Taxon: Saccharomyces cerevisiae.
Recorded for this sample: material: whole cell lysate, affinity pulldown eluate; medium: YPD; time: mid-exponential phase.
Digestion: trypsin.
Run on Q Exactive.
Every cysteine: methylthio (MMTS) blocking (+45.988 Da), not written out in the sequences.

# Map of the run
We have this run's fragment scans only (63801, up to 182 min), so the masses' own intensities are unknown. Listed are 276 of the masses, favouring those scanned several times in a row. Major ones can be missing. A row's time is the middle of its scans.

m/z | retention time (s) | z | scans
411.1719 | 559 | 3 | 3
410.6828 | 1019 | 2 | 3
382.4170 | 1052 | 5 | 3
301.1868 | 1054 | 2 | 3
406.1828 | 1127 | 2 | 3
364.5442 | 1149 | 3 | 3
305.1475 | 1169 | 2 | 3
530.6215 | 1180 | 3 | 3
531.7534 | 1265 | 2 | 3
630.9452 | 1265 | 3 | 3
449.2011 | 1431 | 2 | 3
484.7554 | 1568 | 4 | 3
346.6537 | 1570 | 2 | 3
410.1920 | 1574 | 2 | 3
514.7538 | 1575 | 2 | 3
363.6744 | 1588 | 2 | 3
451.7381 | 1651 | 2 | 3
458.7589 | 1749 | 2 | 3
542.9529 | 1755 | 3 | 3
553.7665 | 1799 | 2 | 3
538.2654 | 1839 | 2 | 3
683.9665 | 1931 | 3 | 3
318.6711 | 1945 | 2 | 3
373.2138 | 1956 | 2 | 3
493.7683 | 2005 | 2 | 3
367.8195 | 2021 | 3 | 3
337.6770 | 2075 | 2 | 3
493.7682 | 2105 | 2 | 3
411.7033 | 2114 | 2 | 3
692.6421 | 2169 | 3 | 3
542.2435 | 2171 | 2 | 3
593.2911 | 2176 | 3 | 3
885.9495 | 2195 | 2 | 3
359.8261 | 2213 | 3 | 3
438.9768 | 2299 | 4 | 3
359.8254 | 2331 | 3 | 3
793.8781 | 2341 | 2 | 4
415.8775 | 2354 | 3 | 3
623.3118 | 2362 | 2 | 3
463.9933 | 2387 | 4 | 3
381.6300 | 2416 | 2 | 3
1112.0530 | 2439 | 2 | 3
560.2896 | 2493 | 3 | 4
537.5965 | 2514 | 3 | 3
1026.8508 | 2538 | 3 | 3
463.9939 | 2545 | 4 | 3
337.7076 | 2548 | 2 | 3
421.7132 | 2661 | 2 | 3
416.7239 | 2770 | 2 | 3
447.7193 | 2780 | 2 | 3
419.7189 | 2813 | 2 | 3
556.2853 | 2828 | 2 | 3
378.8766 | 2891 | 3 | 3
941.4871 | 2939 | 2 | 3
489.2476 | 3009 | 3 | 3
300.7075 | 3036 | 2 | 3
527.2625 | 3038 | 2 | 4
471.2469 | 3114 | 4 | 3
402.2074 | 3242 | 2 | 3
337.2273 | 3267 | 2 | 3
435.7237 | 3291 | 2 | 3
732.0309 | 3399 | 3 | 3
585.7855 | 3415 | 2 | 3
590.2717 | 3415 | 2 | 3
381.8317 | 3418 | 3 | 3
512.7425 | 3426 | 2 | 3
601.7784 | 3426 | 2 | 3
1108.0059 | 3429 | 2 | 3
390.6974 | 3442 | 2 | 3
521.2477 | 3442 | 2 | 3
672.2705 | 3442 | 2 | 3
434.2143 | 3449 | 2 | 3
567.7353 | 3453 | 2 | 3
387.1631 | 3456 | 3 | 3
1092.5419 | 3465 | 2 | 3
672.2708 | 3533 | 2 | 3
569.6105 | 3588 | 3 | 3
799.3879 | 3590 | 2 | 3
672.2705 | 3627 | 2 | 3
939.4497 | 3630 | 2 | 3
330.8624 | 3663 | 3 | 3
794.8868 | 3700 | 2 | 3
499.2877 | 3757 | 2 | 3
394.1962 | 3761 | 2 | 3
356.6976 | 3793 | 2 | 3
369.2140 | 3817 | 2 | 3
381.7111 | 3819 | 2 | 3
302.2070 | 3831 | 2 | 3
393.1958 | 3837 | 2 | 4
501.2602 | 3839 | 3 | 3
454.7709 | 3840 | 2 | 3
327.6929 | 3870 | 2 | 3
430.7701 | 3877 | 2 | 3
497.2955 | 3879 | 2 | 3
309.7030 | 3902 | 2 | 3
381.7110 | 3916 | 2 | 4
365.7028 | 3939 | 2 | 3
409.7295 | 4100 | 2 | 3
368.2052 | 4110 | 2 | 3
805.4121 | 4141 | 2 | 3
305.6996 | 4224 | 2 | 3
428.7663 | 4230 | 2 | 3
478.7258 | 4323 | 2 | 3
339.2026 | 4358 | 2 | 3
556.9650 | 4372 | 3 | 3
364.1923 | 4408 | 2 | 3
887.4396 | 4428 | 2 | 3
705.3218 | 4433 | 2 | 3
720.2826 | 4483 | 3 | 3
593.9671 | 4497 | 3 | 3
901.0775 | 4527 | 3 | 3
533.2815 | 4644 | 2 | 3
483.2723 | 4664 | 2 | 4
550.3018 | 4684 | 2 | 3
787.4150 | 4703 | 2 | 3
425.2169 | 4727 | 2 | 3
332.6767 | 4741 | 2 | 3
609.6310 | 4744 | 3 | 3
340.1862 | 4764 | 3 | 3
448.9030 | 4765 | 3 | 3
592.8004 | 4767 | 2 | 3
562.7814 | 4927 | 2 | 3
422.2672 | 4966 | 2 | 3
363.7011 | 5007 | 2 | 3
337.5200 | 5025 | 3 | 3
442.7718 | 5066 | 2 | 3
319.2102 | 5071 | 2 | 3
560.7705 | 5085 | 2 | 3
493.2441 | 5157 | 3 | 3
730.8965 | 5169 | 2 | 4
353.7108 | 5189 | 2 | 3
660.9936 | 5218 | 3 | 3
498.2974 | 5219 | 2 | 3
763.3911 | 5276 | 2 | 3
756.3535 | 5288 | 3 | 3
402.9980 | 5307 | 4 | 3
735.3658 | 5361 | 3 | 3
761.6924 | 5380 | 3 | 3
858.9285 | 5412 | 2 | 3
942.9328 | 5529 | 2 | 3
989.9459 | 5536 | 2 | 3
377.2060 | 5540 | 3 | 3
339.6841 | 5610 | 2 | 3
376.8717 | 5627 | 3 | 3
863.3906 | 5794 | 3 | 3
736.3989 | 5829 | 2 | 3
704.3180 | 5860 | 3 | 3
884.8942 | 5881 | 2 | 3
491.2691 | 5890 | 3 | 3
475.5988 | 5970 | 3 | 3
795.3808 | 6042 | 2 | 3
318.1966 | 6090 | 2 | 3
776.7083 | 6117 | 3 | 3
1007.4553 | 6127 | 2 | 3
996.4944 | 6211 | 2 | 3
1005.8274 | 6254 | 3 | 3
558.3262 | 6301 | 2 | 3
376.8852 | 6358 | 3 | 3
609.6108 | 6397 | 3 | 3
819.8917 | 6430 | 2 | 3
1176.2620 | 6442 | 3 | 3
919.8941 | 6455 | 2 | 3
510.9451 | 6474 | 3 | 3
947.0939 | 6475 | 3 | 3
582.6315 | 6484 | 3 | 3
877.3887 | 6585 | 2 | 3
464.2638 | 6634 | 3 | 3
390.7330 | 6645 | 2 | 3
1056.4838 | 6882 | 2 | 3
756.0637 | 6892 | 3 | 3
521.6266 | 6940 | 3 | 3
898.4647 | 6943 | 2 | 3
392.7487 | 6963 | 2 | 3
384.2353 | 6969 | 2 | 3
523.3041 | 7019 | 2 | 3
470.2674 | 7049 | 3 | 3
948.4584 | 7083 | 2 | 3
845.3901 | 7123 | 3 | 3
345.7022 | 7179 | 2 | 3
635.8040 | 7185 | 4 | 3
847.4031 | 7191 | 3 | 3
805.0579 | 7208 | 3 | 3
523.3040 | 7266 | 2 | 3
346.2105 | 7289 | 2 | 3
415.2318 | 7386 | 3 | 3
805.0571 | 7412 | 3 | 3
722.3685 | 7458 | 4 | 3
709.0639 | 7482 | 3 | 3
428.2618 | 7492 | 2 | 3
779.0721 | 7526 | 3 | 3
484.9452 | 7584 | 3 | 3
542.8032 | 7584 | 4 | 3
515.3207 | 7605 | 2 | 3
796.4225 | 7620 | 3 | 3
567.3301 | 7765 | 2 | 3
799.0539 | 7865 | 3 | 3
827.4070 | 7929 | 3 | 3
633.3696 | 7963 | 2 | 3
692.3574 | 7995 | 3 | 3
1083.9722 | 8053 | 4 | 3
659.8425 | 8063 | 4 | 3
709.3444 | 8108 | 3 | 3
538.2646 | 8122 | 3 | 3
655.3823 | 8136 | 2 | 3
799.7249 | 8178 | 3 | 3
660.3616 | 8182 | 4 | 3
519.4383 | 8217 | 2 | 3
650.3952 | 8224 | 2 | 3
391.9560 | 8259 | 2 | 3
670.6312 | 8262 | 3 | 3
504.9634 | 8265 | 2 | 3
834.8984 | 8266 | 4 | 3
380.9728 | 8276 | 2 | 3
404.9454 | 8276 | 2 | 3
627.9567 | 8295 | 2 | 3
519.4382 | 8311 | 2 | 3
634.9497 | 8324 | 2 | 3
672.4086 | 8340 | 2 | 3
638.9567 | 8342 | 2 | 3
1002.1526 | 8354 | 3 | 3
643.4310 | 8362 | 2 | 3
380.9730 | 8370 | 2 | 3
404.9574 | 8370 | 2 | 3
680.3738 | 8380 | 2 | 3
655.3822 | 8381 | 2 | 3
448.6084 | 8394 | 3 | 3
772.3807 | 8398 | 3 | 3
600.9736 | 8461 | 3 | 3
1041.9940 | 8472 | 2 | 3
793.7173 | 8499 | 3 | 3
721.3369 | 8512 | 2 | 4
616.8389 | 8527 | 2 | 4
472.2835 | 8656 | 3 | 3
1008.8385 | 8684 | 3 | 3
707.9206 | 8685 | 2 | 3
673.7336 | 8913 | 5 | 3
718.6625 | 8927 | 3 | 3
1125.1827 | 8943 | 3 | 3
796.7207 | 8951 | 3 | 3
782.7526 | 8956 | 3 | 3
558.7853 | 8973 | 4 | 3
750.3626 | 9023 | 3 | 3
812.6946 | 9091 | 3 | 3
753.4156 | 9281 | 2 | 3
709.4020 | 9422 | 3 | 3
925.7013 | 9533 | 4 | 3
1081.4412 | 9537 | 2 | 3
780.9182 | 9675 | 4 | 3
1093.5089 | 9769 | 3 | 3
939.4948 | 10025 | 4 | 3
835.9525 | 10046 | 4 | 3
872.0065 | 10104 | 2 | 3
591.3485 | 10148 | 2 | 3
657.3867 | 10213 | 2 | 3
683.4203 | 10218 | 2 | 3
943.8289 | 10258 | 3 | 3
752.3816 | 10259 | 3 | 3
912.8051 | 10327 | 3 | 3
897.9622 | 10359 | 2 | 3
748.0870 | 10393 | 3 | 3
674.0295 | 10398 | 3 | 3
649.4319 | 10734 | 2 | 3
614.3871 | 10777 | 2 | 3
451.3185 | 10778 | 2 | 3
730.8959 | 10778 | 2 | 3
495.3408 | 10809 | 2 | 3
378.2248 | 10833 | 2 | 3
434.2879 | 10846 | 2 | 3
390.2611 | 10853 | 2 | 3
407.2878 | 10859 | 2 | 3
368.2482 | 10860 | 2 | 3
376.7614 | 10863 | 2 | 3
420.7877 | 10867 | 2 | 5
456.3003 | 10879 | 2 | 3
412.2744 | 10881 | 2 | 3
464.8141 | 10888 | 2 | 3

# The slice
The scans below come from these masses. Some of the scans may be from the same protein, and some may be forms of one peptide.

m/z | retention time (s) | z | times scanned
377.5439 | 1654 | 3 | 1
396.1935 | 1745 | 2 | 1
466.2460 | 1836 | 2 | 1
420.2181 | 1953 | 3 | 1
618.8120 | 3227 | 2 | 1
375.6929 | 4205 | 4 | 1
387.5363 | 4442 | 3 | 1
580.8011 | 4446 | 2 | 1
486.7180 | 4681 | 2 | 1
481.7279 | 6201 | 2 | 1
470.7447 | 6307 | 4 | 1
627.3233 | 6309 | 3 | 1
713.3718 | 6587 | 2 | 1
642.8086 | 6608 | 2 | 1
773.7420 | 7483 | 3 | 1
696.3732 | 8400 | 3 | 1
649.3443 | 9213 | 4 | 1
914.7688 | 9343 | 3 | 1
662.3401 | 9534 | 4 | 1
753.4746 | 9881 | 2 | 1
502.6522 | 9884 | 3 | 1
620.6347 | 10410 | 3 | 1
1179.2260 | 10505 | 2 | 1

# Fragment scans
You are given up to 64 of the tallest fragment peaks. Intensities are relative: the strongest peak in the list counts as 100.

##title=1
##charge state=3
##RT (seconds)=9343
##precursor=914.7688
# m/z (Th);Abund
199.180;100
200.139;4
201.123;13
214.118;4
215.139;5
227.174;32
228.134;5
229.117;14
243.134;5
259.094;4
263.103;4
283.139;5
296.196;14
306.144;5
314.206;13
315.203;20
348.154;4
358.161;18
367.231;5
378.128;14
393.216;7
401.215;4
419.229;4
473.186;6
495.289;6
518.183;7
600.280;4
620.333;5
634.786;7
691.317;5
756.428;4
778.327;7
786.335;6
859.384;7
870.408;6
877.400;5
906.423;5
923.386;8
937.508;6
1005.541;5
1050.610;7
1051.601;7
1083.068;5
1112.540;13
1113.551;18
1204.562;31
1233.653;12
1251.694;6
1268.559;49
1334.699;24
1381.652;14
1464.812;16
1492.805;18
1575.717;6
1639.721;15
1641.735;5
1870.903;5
Fragment annotation: 199.180 (a(2)), 201.123 (int(IS)), 215.139 (int(LE-CO)), 227.174 (b(2)), 229.117 (int(DL)), 243.134 (int(LE)), 263.103 (int(FD)), 296.196 (b(3)-H2O), 306.144 (int(SAF)), 314.206 (b(3)), 358.161 (int(DLE)), 367.231 (b(4)-H2O), 378.128 (int(FDD)), 393.216 (y(3)), 419.229 (int(ISAF)), 473.186 (int(DDLE)), 634.786 (y(10)++), 691.317 (y(11)++), 786.335 (y(6)), 923.386 (y(7)), 1204.562 (y(10)-CH4SO), 1268.559 (y(10)), 1381.652 (y(11)), 1639.721 (y(13))
Likeliest peptide: LISAFDDLEVEELPTFHDYDM[Oxidation]VK
Estimated probability: 90%
Other possibilities: -
From: Exosome complex component RRP42 (RRP42, Q12277)

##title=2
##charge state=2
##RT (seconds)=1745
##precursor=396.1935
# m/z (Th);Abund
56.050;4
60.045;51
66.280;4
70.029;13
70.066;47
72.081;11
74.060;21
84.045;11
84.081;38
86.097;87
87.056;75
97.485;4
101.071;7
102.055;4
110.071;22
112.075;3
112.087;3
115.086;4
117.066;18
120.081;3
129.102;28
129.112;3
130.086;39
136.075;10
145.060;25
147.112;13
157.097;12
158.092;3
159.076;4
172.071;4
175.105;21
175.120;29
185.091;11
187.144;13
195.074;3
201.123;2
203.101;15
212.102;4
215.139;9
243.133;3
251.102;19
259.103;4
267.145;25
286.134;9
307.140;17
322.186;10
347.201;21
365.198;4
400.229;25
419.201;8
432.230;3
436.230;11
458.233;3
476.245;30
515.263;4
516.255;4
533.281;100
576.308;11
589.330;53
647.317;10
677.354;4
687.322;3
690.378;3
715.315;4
Fragment annotation: 60.045 (a(1)), 70.066 (imm. P), 87.056 (imm. N), 112.087 (imm. R-NH3), 117.066 (a(2)), 120.081 (imm. F), 129.112 (imm. R), 145.060 (b(2)), 158.092 (y(1)-NH3), 175.120 (y(1)), 259.103 (b(3)), 267.145 (y(4)++), 322.186 (y(2)), 419.201 (y(3)-NH3), 436.230 (y(3)), 516.255 (y(4)-NH3), 533.281 (y(4)), 647.317 (y(5)), 687.322 (y(6)-NH3)
Likeliest peptide: SGNPNFR
Estimated probability: 99%
Other possibilities: -
From: Importin subunit beta-3 (PSE1, P32337)

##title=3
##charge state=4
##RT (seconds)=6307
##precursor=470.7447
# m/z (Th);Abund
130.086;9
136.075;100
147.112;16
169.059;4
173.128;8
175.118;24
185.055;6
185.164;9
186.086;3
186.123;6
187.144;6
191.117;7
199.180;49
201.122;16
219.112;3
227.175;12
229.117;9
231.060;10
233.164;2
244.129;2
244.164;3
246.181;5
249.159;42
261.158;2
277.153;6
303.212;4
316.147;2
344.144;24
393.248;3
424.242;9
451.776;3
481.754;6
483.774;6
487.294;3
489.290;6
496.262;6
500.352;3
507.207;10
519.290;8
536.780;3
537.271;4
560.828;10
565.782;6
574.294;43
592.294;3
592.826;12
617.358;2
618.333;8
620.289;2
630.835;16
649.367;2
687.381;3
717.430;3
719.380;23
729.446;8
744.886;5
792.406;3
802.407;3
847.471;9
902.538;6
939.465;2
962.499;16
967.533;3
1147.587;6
Fragment annotation: 136.075 (imm. Y), 175.118 (y(1)), 186.086 (int(GQ)), 199.180 (int(LL-CO)), 201.122 (int(LD-CO)), 227.175 (int(LL)), 229.117 (int(LD)), 231.060 (int(DD)), 244.129 (int(DK)), 249.159 (a(2)), 277.153 (b(2)), 303.212 (y(2)), 344.144 (int(LDD)), 424.242 (y(6)++), 481.754 (y(7)++), 489.290 (y(3)), 507.207 (b(4)), 536.780 (y(8)-H2O++), 537.271 (y(8)-NH3++), 565.782 (y(9)-NH3++), 574.294 (y(9)++), 592.294 (a(5)), 618.333 (y(4)), 620.289 (b(5)), 630.835 (y(10)++), 687.381 (y(11)++), 719.380 (y(5)), 744.886 (y(12)++), 802.407 (y(13)++), 847.471 (y(6)), 962.499 (y(7)), 1147.587 (y(9))
Likeliest peptide: YLDDLLGQDKTEWKR
Estimated probability: 99%
Other possibilities: -
From: Alpha-1,2-mannosyltransferase MNN2 (MNN2, P38069)

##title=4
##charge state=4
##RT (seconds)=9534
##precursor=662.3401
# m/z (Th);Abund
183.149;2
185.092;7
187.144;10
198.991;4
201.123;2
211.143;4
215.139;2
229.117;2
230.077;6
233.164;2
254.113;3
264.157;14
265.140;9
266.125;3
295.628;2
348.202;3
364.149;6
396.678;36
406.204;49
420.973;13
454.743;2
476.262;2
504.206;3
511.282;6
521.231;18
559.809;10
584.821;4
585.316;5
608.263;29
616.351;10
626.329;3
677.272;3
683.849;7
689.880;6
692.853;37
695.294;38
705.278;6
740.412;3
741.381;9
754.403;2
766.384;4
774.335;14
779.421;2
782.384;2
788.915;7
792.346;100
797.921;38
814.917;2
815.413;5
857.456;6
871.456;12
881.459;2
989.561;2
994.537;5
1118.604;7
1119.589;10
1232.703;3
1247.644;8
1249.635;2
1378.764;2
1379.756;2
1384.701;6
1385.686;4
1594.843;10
Fragment annotation: 183.149 (a(2)), 185.092 (int(PS)), 211.143 (b(2)), 266.125 (int(HQ)), 295.628 (y(6)-H2O++), 348.202 (b(3)), 364.149 (int(FTD)), 396.678 (y(8)++), 406.204 (y(4)), 476.262 (b(4)), 504.206 (y(5)-NH3), 521.231 (y(5)), 559.809 (b(9)++), 608.263 (y(6)), 616.351 (b(10)++), 689.880 (b(11)++), 695.294 (y(7)), 740.412 (b(12)++), 774.335 (y(8)-H2O), 779.421 (b(6)), 788.915 (b(13)-H2O++), 792.346 (y(8)), 797.921 (b(13)++), 871.456 (b(14)++), 989.561 (b(8)), 1118.604 (b(9)), 1378.764 (b(11)), 1379.756 (b(11) isotope), 1594.843 (b(13))
Likeliest peptide: LPHQFRPIEIFTDFLPSSN[Deamidated]GSSR
Estimated probability: 99%
Other possibilities: -
From: Exosome complex component RRP42 (RRP42, Q12277)

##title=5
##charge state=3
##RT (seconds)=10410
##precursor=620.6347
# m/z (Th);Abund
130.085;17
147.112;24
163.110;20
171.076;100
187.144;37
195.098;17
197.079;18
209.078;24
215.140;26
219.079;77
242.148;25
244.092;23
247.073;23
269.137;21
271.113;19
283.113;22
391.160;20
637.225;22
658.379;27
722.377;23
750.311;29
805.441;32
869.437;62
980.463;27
Fragment annotation: 130.085 (y(1)-NH3), 147.112 (y(1)), 219.079 (a(2)), 242.148 (int(QI)), 244.092 (int(DQ)), 247.073 (b(2)), 391.160 (int(FDQ)), 637.225 (b(5)), 722.377 (y(6)), 750.311 (b(6)), 805.441 (y(7)-CH4SO), 869.437 (y(7)), 980.463 (y(8)-NH3)
Likeliest peptide: DMFDQIIQFTDM[Oxidation]VIK
Estimated probability: 90%
Other possibilities: -
From: Importin subunit beta-3 (PSE1, P32337)

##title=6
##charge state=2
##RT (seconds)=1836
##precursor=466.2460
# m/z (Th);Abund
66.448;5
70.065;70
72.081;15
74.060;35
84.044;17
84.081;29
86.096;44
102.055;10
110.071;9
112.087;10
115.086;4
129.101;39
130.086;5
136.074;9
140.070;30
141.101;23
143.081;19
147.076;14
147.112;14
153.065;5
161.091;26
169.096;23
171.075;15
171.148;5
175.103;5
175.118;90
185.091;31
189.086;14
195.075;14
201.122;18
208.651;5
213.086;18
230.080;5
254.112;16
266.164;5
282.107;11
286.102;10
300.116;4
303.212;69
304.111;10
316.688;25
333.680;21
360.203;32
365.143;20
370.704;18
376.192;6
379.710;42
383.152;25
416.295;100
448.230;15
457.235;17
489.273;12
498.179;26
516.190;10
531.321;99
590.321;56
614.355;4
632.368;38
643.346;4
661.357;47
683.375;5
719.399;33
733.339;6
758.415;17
Fragment annotation: 74.060 (imm. T), 84.044 (a(1)), 84.081 (imm. K-NH3), 86.096 (imm. L/I), 112.087 (imm. R-NH3), 161.091 (int(TS-CO)), 171.075 (int(TS-H2O)), 175.118 (y(1)), 185.091 (a(2)), 189.086 (int(TS)), 195.075 (b(2)-H2O), 213.086 (b(2)), 266.164 (y(4)++), 282.107 (b(3)-H2O), 286.102 (int(STD-H2O)), 300.116 (b(3)), 303.212 (y(2)), 304.111 (int(STD)), 316.688 (y(5)++), 360.203 (y(6)++), 383.152 (b(4)-H2O), 416.295 (y(3)), 457.235 (p-H2O++), 498.179 (b(5)-H2O), 516.190 (b(5)), 531.321 (y(4)), 614.355 (y(5)-H2O), 632.368 (y(5)), 719.399 (y(6))
Likeliest peptide: [Gln->pyro-Glu]-QTSTDIKR
Estimated probability: 99%
Other possibilities: -
From: Mitochondrial import inner membrane translocase subunit TIM50 (TIM50, Q02776)

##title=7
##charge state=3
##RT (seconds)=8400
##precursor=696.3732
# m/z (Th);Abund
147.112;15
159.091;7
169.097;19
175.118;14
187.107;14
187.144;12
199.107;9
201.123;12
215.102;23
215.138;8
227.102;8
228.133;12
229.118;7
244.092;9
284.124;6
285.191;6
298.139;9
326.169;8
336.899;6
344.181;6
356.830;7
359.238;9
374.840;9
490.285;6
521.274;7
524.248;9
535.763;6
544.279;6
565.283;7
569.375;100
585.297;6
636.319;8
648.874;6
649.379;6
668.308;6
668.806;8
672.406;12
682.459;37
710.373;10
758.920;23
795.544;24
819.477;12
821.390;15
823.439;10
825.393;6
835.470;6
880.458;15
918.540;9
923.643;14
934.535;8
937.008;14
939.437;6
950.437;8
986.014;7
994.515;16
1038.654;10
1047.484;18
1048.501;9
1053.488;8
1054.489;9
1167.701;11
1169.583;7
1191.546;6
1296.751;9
Fragment annotation: 175.118 (y(1)), 187.107 (a(2)), 201.123 (int(DL-CO)), 215.102 (b(2)), 228.133 (int(LN)), 229.118 (int(DL)), 244.092 (int(NE)), 285.191 (y(5)++), 359.238 (y(3)), 569.375 (y(5)), 648.874 (y(11)++), 649.379 (y(11)++ isotope), 682.459 (y(6)), 758.920 (y(13)++), 795.544 (y(7)), 823.439 (y(14)++), 880.458 (y(15)++), 923.643 (y(8)), 937.008 (y(16)++), 986.014 (y(17)-NH3++), 994.515 (y(17)++), 1038.654 (y(9)), 1167.701 (y(10)), 1296.751 (y(11))
Likeliest peptide: VDLNEGYEEDKLLPLALR
Estimated probability: 99%
Other possibilities: -
From: Essential for maintenance of the cell wall protein 1 (EMW1, P42842)

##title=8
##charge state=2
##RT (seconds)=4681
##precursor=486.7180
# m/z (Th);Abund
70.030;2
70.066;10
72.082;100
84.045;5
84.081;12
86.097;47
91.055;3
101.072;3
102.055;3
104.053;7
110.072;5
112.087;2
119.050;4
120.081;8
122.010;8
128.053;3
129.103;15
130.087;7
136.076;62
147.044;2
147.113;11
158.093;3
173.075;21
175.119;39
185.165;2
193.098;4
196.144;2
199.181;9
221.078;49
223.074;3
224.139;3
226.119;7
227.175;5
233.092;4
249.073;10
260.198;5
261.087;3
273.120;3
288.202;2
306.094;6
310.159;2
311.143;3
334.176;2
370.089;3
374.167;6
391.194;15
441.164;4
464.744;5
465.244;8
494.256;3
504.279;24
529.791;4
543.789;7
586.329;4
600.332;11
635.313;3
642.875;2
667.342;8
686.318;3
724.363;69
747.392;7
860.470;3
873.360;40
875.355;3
Fragment annotation: 72.082 (imm. V), 86.097 (imm. L/I), 112.087 (imm. R-NH3), 136.076 (imm. Y), 158.093 (y(1)-NH3), 175.119 (y(1)), 221.078 (a(2)), 249.073 (b(2)), 273.120 (y(2)-NH3), 306.094 (b(3)), 334.176 (y(5)++), 370.089 (int(CGY)), 374.167 (y(3)-NH3), 391.194 (y(3)), 504.279 (y(4)), 667.342 (y(5)), 724.363 (y(6)), 873.360 (y(7))
Likeliest peptide: VCGYITDR
Estimated probability: 99%
Other possibilities: -
From: Alpha-1,2-mannosyltransferase MNN2 (MNN2, P38069)

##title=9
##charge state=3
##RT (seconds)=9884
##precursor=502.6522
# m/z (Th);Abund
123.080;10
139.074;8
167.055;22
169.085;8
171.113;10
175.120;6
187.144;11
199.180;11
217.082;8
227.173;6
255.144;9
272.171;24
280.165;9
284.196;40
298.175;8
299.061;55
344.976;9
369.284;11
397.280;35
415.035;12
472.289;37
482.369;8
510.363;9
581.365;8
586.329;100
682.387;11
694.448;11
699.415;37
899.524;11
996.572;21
Fragment annotation: 171.113 (b(2)), 175.120 (y(1)), 199.180 (int(IL-CO)), 227.173 (int(IL)), 255.144 (y(2)-NH3), 272.171 (y(2)), 280.165 (int(LPS-H2O)), 284.196 (b(3)), 298.175 (int(LPS)), 369.284 (a(4)), 397.280 (b(4)), 472.289 (y(4)), 482.369 (a(5)), 510.363 (b(5)), 586.329 (y(5)), 682.387 (y(6)-NH3), 694.448 (b(7)), 699.415 (y(6)), 899.524 (y(8)), 996.572 (y(9))
Likeliest peptide: LGILLPSLLNSLPR
Estimated probability: 99%
Other possibilities: -
From: Importin subunit beta-3 (PSE1, P32337)

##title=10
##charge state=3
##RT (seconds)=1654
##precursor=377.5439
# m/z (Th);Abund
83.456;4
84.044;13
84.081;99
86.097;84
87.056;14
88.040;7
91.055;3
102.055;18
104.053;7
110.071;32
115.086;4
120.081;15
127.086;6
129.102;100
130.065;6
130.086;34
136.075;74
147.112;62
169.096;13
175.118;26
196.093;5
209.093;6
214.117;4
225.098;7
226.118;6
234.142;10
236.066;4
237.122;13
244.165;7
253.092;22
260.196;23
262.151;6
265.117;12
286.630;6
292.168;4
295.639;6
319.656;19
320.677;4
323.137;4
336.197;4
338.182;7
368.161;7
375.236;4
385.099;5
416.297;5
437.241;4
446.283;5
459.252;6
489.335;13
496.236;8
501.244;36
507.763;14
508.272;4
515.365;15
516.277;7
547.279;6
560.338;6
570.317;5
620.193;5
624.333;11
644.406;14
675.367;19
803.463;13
Fragment annotation: 84.081 (imm. K-NH3), 86.097 (imm. L/I), 87.056 (imm. N), 88.040 (imm. D), 129.102 (y(1)-H2O), 130.086 (y(1)-NH3), 147.112 (y(1)), 214.117 (b(2)), 260.196 (y(2)), 338.182 (y(6)++), 459.252 (y(8)++), 507.763 (y(9)-NH3++), 516.277 (y(9)++), 560.338 (y(5)), 675.367 (y(6)), 803.463 (y(7))
Likeliest peptide: VNNKDNSVLK
Estimated probability: 99%
Other possibilities: -
From: Importin subunit beta-3 (PSE1, P32337)

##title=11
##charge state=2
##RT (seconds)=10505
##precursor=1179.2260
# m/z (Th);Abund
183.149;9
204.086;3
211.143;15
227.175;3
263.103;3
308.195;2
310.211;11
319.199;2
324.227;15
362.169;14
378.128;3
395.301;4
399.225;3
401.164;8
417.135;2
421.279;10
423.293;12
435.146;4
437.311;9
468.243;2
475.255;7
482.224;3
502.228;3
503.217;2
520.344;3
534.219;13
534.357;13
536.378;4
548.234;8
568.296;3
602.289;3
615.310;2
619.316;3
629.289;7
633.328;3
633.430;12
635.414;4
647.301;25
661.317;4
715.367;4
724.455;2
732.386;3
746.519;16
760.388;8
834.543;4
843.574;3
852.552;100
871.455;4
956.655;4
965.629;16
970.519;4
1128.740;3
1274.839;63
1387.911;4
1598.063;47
Fragment annotation: 183.149 (int(PL-CO)), 211.143 (int(PL)), 227.175 (b(2)), 263.103 (int(DF)), 308.195 (int(IPP)), 310.211 (int(VPL)), 319.199 (y(3)), 324.227 (int(PLL)), 362.169 (int(DFV)), 378.128 (int(DDF)), 399.225 (b(4)), 401.164 (int(LGDD)), 421.279 (int(PLLP)), 423.293 (int(VPLL)), 435.146 (int(GDDF)), 437.311 (int(LLPI)), 520.344 (int(PIVIP)), 633.430 (int(PLLPIV)), 635.414 (int(PPLLIT)), 661.317 (b(6)), 732.386 (a(7)), 760.388 (b(7)), 834.543 (y(8)-H2O), 852.552 (y(8)), 965.629 (y(9)), 970.519 (b(9)), 1274.839 (y(12)), 1387.911 (y(13)), 1598.063 (y(15))
Likeliest peptide: ILGDDFVPLLPIVIPPLLITAK
Estimated probability: 90%
Other possibilities: -
From: Importin subunit beta-3 (PSE1, P32337)

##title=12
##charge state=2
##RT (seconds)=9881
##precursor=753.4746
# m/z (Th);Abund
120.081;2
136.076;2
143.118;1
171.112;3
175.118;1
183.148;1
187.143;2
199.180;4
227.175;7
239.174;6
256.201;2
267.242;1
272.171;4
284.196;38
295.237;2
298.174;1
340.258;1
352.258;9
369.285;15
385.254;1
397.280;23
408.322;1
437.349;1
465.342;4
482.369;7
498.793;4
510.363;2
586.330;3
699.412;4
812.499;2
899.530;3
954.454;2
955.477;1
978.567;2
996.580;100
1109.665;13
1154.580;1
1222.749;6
The same neutral mass as scan 9, at another charge and at about the same time. Shared peaks include that scan's b(4), b(5), y(1), y(2), y(5), y(6), y(8) and y(9).
Fragment annotation: 143.118 (a(2)), 171.112 (b(2)), 175.118 (y(1)), 199.180 (int(IL-CO)), 227.175 (int(IL)), 256.201 (a(3)), 272.171 (y(2)), 284.196 (b(3)), 298.174 (int(LPS)), 340.258 (int(ILL)), 369.285 (a(4)), 385.254 (y(3)), 397.280 (b(4)), 482.369 (a(5)), 498.793 (y(9)++), 510.363 (b(5)), 586.330 (y(5)), 699.412 (y(6)), 812.499 (y(7)), 899.530 (y(8)), 978.567 (y(9)-H2O), 996.580 (y(9)), 1109.665 (y(10)), 1222.749 (y(11))
Likeliest peptide: LGILLPSLLNSLPR
Estimated probability: 99%
Other possibilities: -
From: Importin subunit beta-3 (PSE1, P32337)

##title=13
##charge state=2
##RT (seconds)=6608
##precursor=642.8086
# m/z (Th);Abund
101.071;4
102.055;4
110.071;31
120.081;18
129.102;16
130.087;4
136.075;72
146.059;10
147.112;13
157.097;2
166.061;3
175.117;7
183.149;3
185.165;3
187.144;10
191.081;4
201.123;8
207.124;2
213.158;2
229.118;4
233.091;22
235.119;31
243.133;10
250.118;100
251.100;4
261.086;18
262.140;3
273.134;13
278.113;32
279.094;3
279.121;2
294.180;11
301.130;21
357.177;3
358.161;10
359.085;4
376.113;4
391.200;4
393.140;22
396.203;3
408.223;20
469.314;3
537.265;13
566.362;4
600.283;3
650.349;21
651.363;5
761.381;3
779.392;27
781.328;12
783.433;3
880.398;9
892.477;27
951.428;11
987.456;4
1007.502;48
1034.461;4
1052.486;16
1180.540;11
Fragment annotation: 102.055 (imm. E), 120.081 (imm. F), 129.102 (y(1)-H2O), 130.087 (y(1)-NH3), 136.075 (imm. Y), 147.112 (y(1)), 201.123 (int(DI-CO)), 229.118 (int(DI)), 243.133 (int(IE)), 250.118 (a(2)), 251.100 (int(YD-CO)), 261.086 (b(2)-NH3), 278.113 (b(2)), 279.094 (int(YD)), 294.180 (y(2)), 357.177 (int(LEN)), 358.161 (int(DIE)), 376.113 (b(3)-NH3), 391.200 (y(3)-NH3), 393.140 (b(3)), 408.223 (y(3)), 537.265 (y(4)), 650.349 (y(5)), 761.381 (y(6)-H2O), 779.392 (y(6)), 892.477 (y(7)), 1007.502 (y(8))
Likeliest peptide: NYDIELENFK
Estimated probability: 99%
Other possibilities: -
From: Alpha-1,2-mannosyltransferase MNN2 (MNN2, P38069)

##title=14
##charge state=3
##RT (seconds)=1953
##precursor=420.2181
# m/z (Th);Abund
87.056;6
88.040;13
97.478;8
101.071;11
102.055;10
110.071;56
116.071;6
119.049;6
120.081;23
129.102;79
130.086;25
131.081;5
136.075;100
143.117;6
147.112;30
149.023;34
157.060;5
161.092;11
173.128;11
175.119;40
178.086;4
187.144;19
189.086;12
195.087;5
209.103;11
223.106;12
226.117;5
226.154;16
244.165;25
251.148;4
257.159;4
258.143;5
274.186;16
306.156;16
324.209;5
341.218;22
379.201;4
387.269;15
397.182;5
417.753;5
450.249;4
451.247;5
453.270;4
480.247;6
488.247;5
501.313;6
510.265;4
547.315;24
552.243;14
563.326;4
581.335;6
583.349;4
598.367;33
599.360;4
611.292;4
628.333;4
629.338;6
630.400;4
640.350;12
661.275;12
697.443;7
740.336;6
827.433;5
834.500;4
Fragment annotation: 87.056 (imm. N), 88.040 (imm. D), 161.092 (a(2)), 175.119 (y(1)), 189.086 (b(2)), 257.159 (y(2)-NH3), 274.186 (y(2)), 387.269 (y(3)), 501.313 (y(4)), 581.335 (y(5)-NH3), 598.367 (y(5)), 661.275 (b(6)), 827.433 (y(7))
Likeliest peptide: TSDKNDPNIVR
Estimated probability: 99%
Other possibilities: -
From: Putative serine/threonine-protein kinase YPL150W (YPL150W, Q12152)

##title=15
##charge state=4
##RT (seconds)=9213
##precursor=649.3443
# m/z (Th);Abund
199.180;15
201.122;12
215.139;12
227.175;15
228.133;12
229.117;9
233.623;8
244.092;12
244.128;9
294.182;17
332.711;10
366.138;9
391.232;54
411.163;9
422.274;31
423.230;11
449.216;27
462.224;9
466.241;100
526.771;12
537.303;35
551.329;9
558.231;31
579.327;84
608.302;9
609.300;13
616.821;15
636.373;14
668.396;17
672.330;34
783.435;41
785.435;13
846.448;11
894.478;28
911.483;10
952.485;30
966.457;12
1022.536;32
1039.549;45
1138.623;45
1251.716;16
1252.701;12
Fragment annotation: 199.180 (int(II-CO)), 201.122 (int(IS)), 227.175 (int(II)), 228.133 (int(VQ)), 233.623 (b(4)++), 244.128 (int(DK)), 294.182 (y(2)), 422.274 (y(3)), 449.216 (b(4)-NH3), 466.241 (b(4)), 526.771 (b(10)++), 537.303 (y(4)), 551.329 (a(5)), 579.327 (b(5)), 608.302 (b(11)++), 636.373 (y(5)), 672.330 (b(12)++), 783.435 (y(6)), 894.478 (y(7)-NH3), 911.483 (y(7)), 1022.536 (y(8)-NH3), 1039.549 (y(8)), 1138.623 (y(9)), 1251.716 (y(10))
Likeliest peptide: KAEHIISGESYQLVQQFVDKFK
Estimated probability: 99%
Other possibilities: -
From: Essential for maintenance of the cell wall protein 1 (EMW1, P42842)

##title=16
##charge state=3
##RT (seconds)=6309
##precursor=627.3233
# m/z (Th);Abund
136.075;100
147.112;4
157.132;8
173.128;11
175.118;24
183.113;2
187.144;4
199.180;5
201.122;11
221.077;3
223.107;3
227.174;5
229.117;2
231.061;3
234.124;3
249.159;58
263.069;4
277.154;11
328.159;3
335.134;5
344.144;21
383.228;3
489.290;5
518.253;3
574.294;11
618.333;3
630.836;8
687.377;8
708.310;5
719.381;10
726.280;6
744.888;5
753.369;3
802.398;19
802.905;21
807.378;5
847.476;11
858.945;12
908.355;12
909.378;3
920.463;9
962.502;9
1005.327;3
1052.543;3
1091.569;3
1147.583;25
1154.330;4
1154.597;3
The same neutral mass as scan 3, in a different charge state and at about the same time. The peaks in common include scan 3's y(6), y(7), y(9), y(9)++, y(10)++, y(11)++, y(12)++ and y(13)++.
Fragment annotation: 136.075 (imm. Y), 175.118 (y(1)), 199.180 (int(LL-CO)), 201.122 (int(LD-CO)), 227.174 (int(LL)), 229.117 (int(LD)), 231.061 (int(DD)), 249.159 (a(2)), 277.154 (b(2)), 344.144 (int(LDD)), 489.290 (y(3)), 574.294 (y(9)++), 618.333 (y(4)), 630.836 (y(10)++), 687.377 (y(11)++), 719.381 (y(5)), 744.888 (y(12)++), 802.398 (y(13)++), 802.905 (y(13)++ isotope), 847.476 (y(6)), 858.945 (y(14)++), 962.502 (y(7)), 1147.583 (y(9))
Likeliest peptide: YLDDLLGQDKTEWKR
Estimated probability: 99%
Other possibilities: -
From: Alpha-1,2-mannosyltransferase MNN2 (MNN2, P38069)

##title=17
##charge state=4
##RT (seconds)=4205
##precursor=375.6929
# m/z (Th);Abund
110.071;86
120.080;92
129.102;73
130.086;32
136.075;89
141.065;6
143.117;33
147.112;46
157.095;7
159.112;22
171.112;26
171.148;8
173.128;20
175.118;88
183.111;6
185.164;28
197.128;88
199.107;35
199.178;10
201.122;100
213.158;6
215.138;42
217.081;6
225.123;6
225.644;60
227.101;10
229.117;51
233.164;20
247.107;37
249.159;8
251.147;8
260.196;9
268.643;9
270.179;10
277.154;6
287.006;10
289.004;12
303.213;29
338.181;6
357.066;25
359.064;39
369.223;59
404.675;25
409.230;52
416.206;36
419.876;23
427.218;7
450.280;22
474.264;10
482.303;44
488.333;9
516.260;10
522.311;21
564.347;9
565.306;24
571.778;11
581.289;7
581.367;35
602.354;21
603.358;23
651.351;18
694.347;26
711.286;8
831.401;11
Fragment annotation: 110.071 (imm. H), 120.080 (imm. F), 175.118 (y(1)), 215.138 (a(2)), 225.123 (b(2)-H2O), 225.644 (y(3)++), 303.213 (y(2)), 338.181 (int(SIH)), 416.206 (y(6)++), 419.876 (y(10)+++), 427.218 (int(LPES)), 450.280 (y(3)), 516.260 (y(8)++), 565.306 (y(4)), 571.778 (y(9)-H2O++), 694.347 (y(5)), 831.401 (y(6))
Likeliest peptide: ELPESIHEDFKR
Estimated probability: 99%
Other possibilities: -
From: Essential for maintenance of the cell wall protein 1 (EMW1, P42842)

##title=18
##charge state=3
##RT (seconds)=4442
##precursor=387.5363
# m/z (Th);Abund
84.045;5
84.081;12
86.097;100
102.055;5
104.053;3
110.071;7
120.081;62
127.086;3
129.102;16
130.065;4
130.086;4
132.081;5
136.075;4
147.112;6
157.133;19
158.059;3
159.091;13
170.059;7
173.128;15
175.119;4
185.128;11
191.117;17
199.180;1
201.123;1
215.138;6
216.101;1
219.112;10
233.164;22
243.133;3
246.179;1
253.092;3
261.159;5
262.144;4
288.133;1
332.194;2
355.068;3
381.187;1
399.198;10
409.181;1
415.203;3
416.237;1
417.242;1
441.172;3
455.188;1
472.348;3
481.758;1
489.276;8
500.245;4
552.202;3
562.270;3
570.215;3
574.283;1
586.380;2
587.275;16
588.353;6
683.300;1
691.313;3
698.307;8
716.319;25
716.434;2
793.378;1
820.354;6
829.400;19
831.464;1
Fragment annotation: 84.045 (imm. E-H2O), 84.081 (imm. K-NH3), 86.097 (imm. L/I), 102.055 (imm. E), 110.071 (imm. H), 120.081 (imm. F), 129.102 (y(1)-H2O), 130.086 (y(1)-NH3), 147.112 (y(1)), 157.133 (a(2)), 185.128 (b(2)), 191.117 (int(AF-CO)), 215.138 (int(LE-CO)), 219.112 (int(AF)), 233.164 (int(FL-CO)), 243.133 (int(LE)), 253.092 (int(HD)), 261.159 (int(FL)), 332.194 (b(3)), 381.187 (y(3)-H2O), 399.198 (y(3)), 415.203 (y(7)++), 441.172 (int(STHD)), 455.188 (int(ESTH)), 500.245 (y(4)), 587.275 (y(5)), 698.307 (y(6)-H2O), 716.319 (y(6)), 829.400 (y(7))
Likeliest peptide: LAFLESTHDK
Estimated probability: 99%
Other possibilities: -
From: Alpha-1,2-mannosyltransferase MNN2 (MNN2, P38069)

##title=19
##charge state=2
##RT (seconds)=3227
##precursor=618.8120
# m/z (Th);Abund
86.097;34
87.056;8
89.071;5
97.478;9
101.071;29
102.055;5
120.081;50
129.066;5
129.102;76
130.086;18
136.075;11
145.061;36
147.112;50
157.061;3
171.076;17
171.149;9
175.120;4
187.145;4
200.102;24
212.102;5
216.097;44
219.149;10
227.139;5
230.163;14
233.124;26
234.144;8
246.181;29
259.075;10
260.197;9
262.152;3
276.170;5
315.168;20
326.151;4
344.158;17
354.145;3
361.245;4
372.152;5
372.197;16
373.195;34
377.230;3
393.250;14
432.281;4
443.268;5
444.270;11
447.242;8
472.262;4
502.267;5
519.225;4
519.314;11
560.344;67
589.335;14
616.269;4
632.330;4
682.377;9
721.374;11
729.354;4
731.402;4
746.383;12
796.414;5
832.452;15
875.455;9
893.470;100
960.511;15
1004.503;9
Fragment annotation: 86.097 (imm. L/I), 87.056 (imm. N), 101.071 (imm. Q), 129.102 (y(1)-H2O), 130.086 (y(1)-NH3), 136.075 (imm. Y), 145.061 (b(2)), 147.112 (y(1)), 216.097 (b(3)), 260.197 (y(2)), 326.151 (b(4)-H2O), 344.158 (b(4)), 361.245 (y(3)), 432.281 (y(4)), 447.242 (y(8)++), 502.267 (y(9)-H2O++), 519.314 (y(5)), 682.377 (y(6)), 796.414 (y(7)), 875.455 (y(8)-H2O), 893.470 (y(8)), 1004.503 (y(9)-NH3)
Likeliest peptide: SGAQPNYSATLK
Estimated probability: 99%
Other possibilities: -
From: Essential for maintenance of the cell wall protein 1 (EMW1, P42842)

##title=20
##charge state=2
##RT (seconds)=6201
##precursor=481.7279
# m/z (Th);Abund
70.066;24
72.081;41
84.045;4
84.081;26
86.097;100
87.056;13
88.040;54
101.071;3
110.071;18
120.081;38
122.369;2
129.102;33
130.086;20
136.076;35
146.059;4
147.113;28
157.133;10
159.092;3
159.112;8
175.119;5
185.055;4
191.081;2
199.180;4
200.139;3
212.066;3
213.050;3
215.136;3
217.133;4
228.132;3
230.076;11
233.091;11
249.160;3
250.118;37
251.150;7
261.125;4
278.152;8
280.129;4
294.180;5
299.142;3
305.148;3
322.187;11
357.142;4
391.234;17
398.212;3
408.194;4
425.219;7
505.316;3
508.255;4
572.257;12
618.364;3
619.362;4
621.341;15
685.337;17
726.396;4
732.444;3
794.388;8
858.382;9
Fragment annotation: 84.081 (imm. K-NH3), 86.097 (imm. L/I), 87.056 (a(1)), 120.081 (imm. F), 129.102 (y(1)-H2O), 130.086 (y(1)-NH3), 136.076 (imm. Y), 147.113 (y(1)), 250.118 (a(2)), 261.125 (y(2)-NH3), 278.152 (y(2)), 408.194 (y(3)-NH3), 425.219 (y(3)), 508.255 (y(4)-CH4SO), 572.257 (y(4)), 621.341 (y(5)-CH4SO), 685.337 (y(5))
Likeliest peptide: NYLM[Oxidation]FMK
Estimated probability: 99%
Other possibilities: -
From: Mitochondrial import inner membrane translocase subunit TIM50 (TIM50, Q02776)

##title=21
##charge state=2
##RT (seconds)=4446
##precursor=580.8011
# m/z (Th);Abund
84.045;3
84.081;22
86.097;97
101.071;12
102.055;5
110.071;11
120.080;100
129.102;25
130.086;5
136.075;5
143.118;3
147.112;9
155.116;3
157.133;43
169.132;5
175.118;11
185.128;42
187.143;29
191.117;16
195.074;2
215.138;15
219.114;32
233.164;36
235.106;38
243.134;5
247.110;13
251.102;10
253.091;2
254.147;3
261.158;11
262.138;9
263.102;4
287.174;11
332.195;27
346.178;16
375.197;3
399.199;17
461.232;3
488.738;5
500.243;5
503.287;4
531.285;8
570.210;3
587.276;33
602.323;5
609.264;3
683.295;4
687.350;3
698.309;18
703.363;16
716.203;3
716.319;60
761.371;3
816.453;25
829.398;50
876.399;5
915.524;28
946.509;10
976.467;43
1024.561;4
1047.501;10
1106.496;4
Same neutral mass as scan 18, in a different charge state and at about the same time. The peaks in common include that scan's b(2), b(3), y(1), y(3), y(4), y(5), y(6) and y(7).
Fragment annotation: 84.045 (imm. E-H2O), 84.081 (imm. K-NH3), 86.097 (imm. L/I), 102.055 (imm. E), 110.071 (imm. H), 120.080 (imm. F), 129.102 (y(1)-H2O), 130.086 (y(1)-NH3), 147.112 (y(1)), 157.133 (a(2)), 185.128 (b(2)), 215.138 (int(LE-CO)), 233.164 (int(FL-CO)), 243.134 (int(LE)), 253.091 (int(HD)), 261.158 (int(FL)), 262.138 (y(2)), 332.195 (b(3)), 399.199 (y(3)), 488.738 (y(8)++), 500.243 (y(4)), 587.276 (y(5)), 698.309 (y(6)-H2O), 716.319 (y(6)), 829.398 (y(7)), 976.467 (y(8)), 1047.501 (y(9))
Likeliest peptide: LAFLESTHDK
Estimated probability: 99%
Other possibilities: -
From: Alpha-1,2-mannosyltransferase MNN2 (MNN2, P38069)

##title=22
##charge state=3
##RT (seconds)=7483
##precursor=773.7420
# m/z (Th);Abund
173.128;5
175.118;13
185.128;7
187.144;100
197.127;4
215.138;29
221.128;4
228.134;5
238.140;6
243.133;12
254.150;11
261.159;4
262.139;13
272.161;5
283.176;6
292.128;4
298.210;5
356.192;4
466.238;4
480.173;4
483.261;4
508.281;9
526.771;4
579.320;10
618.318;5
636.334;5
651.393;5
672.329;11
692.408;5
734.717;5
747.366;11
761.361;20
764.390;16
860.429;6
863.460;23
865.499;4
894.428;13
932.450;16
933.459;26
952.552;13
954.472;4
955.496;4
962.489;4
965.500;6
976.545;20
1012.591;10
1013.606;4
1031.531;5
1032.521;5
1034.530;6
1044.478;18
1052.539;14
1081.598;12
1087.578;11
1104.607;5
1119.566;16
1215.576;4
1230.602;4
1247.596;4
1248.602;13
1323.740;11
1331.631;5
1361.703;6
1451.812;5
Against scan 15, the neutral mass is about 275.14 Da lighter. Shared peaks include that scan's b(4), b(5), b(10)++ and b(12)++. Shifted by that mass: that scan's y(6) to 508.281 (y(4) here), y(7) to 636.334 (y(5) here), y(8) to 764.390 (y(6) here), y(9) to 863.460 (y(7) here).
Fragment annotation: 262.139 (y(2)), 356.192 (int(VQQ)), 466.238 (b(4)), 483.261 (b(9)++), 508.281 (y(4)), 526.771 (b(10)++), 579.320 (b(5)), 618.318 (y(5)-H2O), 636.334 (y(5)), 672.329 (b(12)++), 692.408 (b(6)), 747.366 (y(6)-NH3), 764.390 (y(6)), 863.460 (y(7)), 965.500 (b(9)), 976.545 (y(8)), 1034.530 (b(10)-H2O), 1052.539 (b(10)), 1087.578 (y(9)-NH3), 1104.607 (y(9))
Likeliest peptide: KAEHIISGESYQLVQQFVDK
Estimated probability: 90%
Other possibilities: -
From: Essential for maintenance of the cell wall protein 1 (EMW1, P42842)

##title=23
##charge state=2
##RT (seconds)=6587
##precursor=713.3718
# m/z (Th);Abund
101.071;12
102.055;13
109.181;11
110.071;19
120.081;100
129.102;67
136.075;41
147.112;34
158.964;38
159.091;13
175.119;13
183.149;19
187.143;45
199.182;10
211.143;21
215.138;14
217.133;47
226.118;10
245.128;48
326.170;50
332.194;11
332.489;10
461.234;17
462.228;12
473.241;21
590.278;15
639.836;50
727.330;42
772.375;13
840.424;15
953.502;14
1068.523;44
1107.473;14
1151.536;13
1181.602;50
Fragment annotation: 101.071 (imm. Q), 102.055 (imm. E), 110.071 (imm. H), 120.081 (imm. F), 129.102 (y(1)-H2O), 147.112 (y(1)), 183.149 (int(PL-CO)), 211.143 (int(PL)), 217.133 (a(2)), 245.128 (b(2)), 326.170 (int(PLD)), 332.194 (y(3)), 461.234 (y(4)), 473.241 (b(4)), 590.278 (y(5)), 639.836 (y(11)++), 727.330 (y(6)), 840.424 (y(7)), 953.502 (y(8)), 1068.523 (y(9)), 1181.602 (y(10))
Likeliest peptide: FPLDLIHEEGQK
Estimated probability: 99%
Other possibilities: -
From: Mitochondrial import inner membrane translocase subunit TIM50 (TIM50, Q02776)

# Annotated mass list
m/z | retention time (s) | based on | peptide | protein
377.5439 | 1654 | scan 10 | VNNKDNSVLK | PSE1
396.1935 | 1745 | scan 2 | SGNPNFR | PSE1
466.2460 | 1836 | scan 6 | [Gln->pyro-Glu]-QTSTDIKR | TIM50
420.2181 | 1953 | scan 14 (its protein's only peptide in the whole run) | TSDKNDPNIVR | YPL150W (rests on one peptide)
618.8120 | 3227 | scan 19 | SGAQPNYSATLK | EMW1
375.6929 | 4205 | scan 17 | ELPESIHEDFKR | EMW1
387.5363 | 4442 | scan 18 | LAFLESTHDK | MNN2
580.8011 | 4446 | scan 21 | LAFLESTHDK | MNN2
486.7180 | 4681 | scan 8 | VCGYITDR | MNN2
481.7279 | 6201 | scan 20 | NYLM[Oxidation]FMK | TIM50
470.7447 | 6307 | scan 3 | YLDDLLGQDKTEWKR | MNN2
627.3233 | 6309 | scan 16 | YLDDLLGQDKTEWKR | MNN2
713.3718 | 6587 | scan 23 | FPLDLIHEEGQK | TIM50
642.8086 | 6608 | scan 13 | NYDIELENFK | MNN2
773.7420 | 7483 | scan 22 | KAEHIISGESYQLVQQFVDK | EMW1
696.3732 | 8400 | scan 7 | VDLNEGYEEDKLLPLALR | EMW1
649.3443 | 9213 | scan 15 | KAEHIISGESYQLVQQFVDKFK | EMW1
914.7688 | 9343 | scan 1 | LISAFDDLEVEELPTFHDYDM[Oxidation]VK | RRP42
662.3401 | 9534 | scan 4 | LPHQFRPIEIFTDFLPSSN[Deamidated]GSSR | RRP42
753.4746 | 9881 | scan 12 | LGILLPSLLNSLPR | PSE1
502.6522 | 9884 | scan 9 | LGILLPSLLNSLPR | PSE1
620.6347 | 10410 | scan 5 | DMFDQIIQFTDM[Oxidation]VIK | PSE1
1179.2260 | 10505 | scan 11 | ILGDDFVPLLPIVIPPLLITAK | PSE1

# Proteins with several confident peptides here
- Scans 1 and 4: 2 peptides of Exosome complex component RRP42 (RRP42, Q12277). These scans cover residues 27-49 and 157-179 of its 265 residues.
- Scans 2, 5, 9, 10, 11 and 12: 5 peptides of Importin subunit beta-3 (PSE1, P32337). These scans cover residues 150-156, 216-229, 259-273, 545-554 and 612-633 of its 1089 residues.
- Scans 3, 8, 13, 16, 18 and 21: 4 peptides of Alpha-1,2-mannosyltransferase MNN2 (MNN2, P38069). These scans cover residues 536-545 and 560-592 of its 597 residues.
- Scans 6, 20 and 23: 3 peptides of Mitochondrial import inner membrane translocase subunit TIM50 (TIM50, Q02776). These scans cover residues 102-109 and 393-411 of its 476 residues.
- Scans 7, 15, 17, 19 and 22: 5 peptides of Essential for maintenance of the cell wall protein 1 (EMW1, P42842). These scans cover residues 30-51, 235-246, 360-377 and 613-624 of its 904 residues.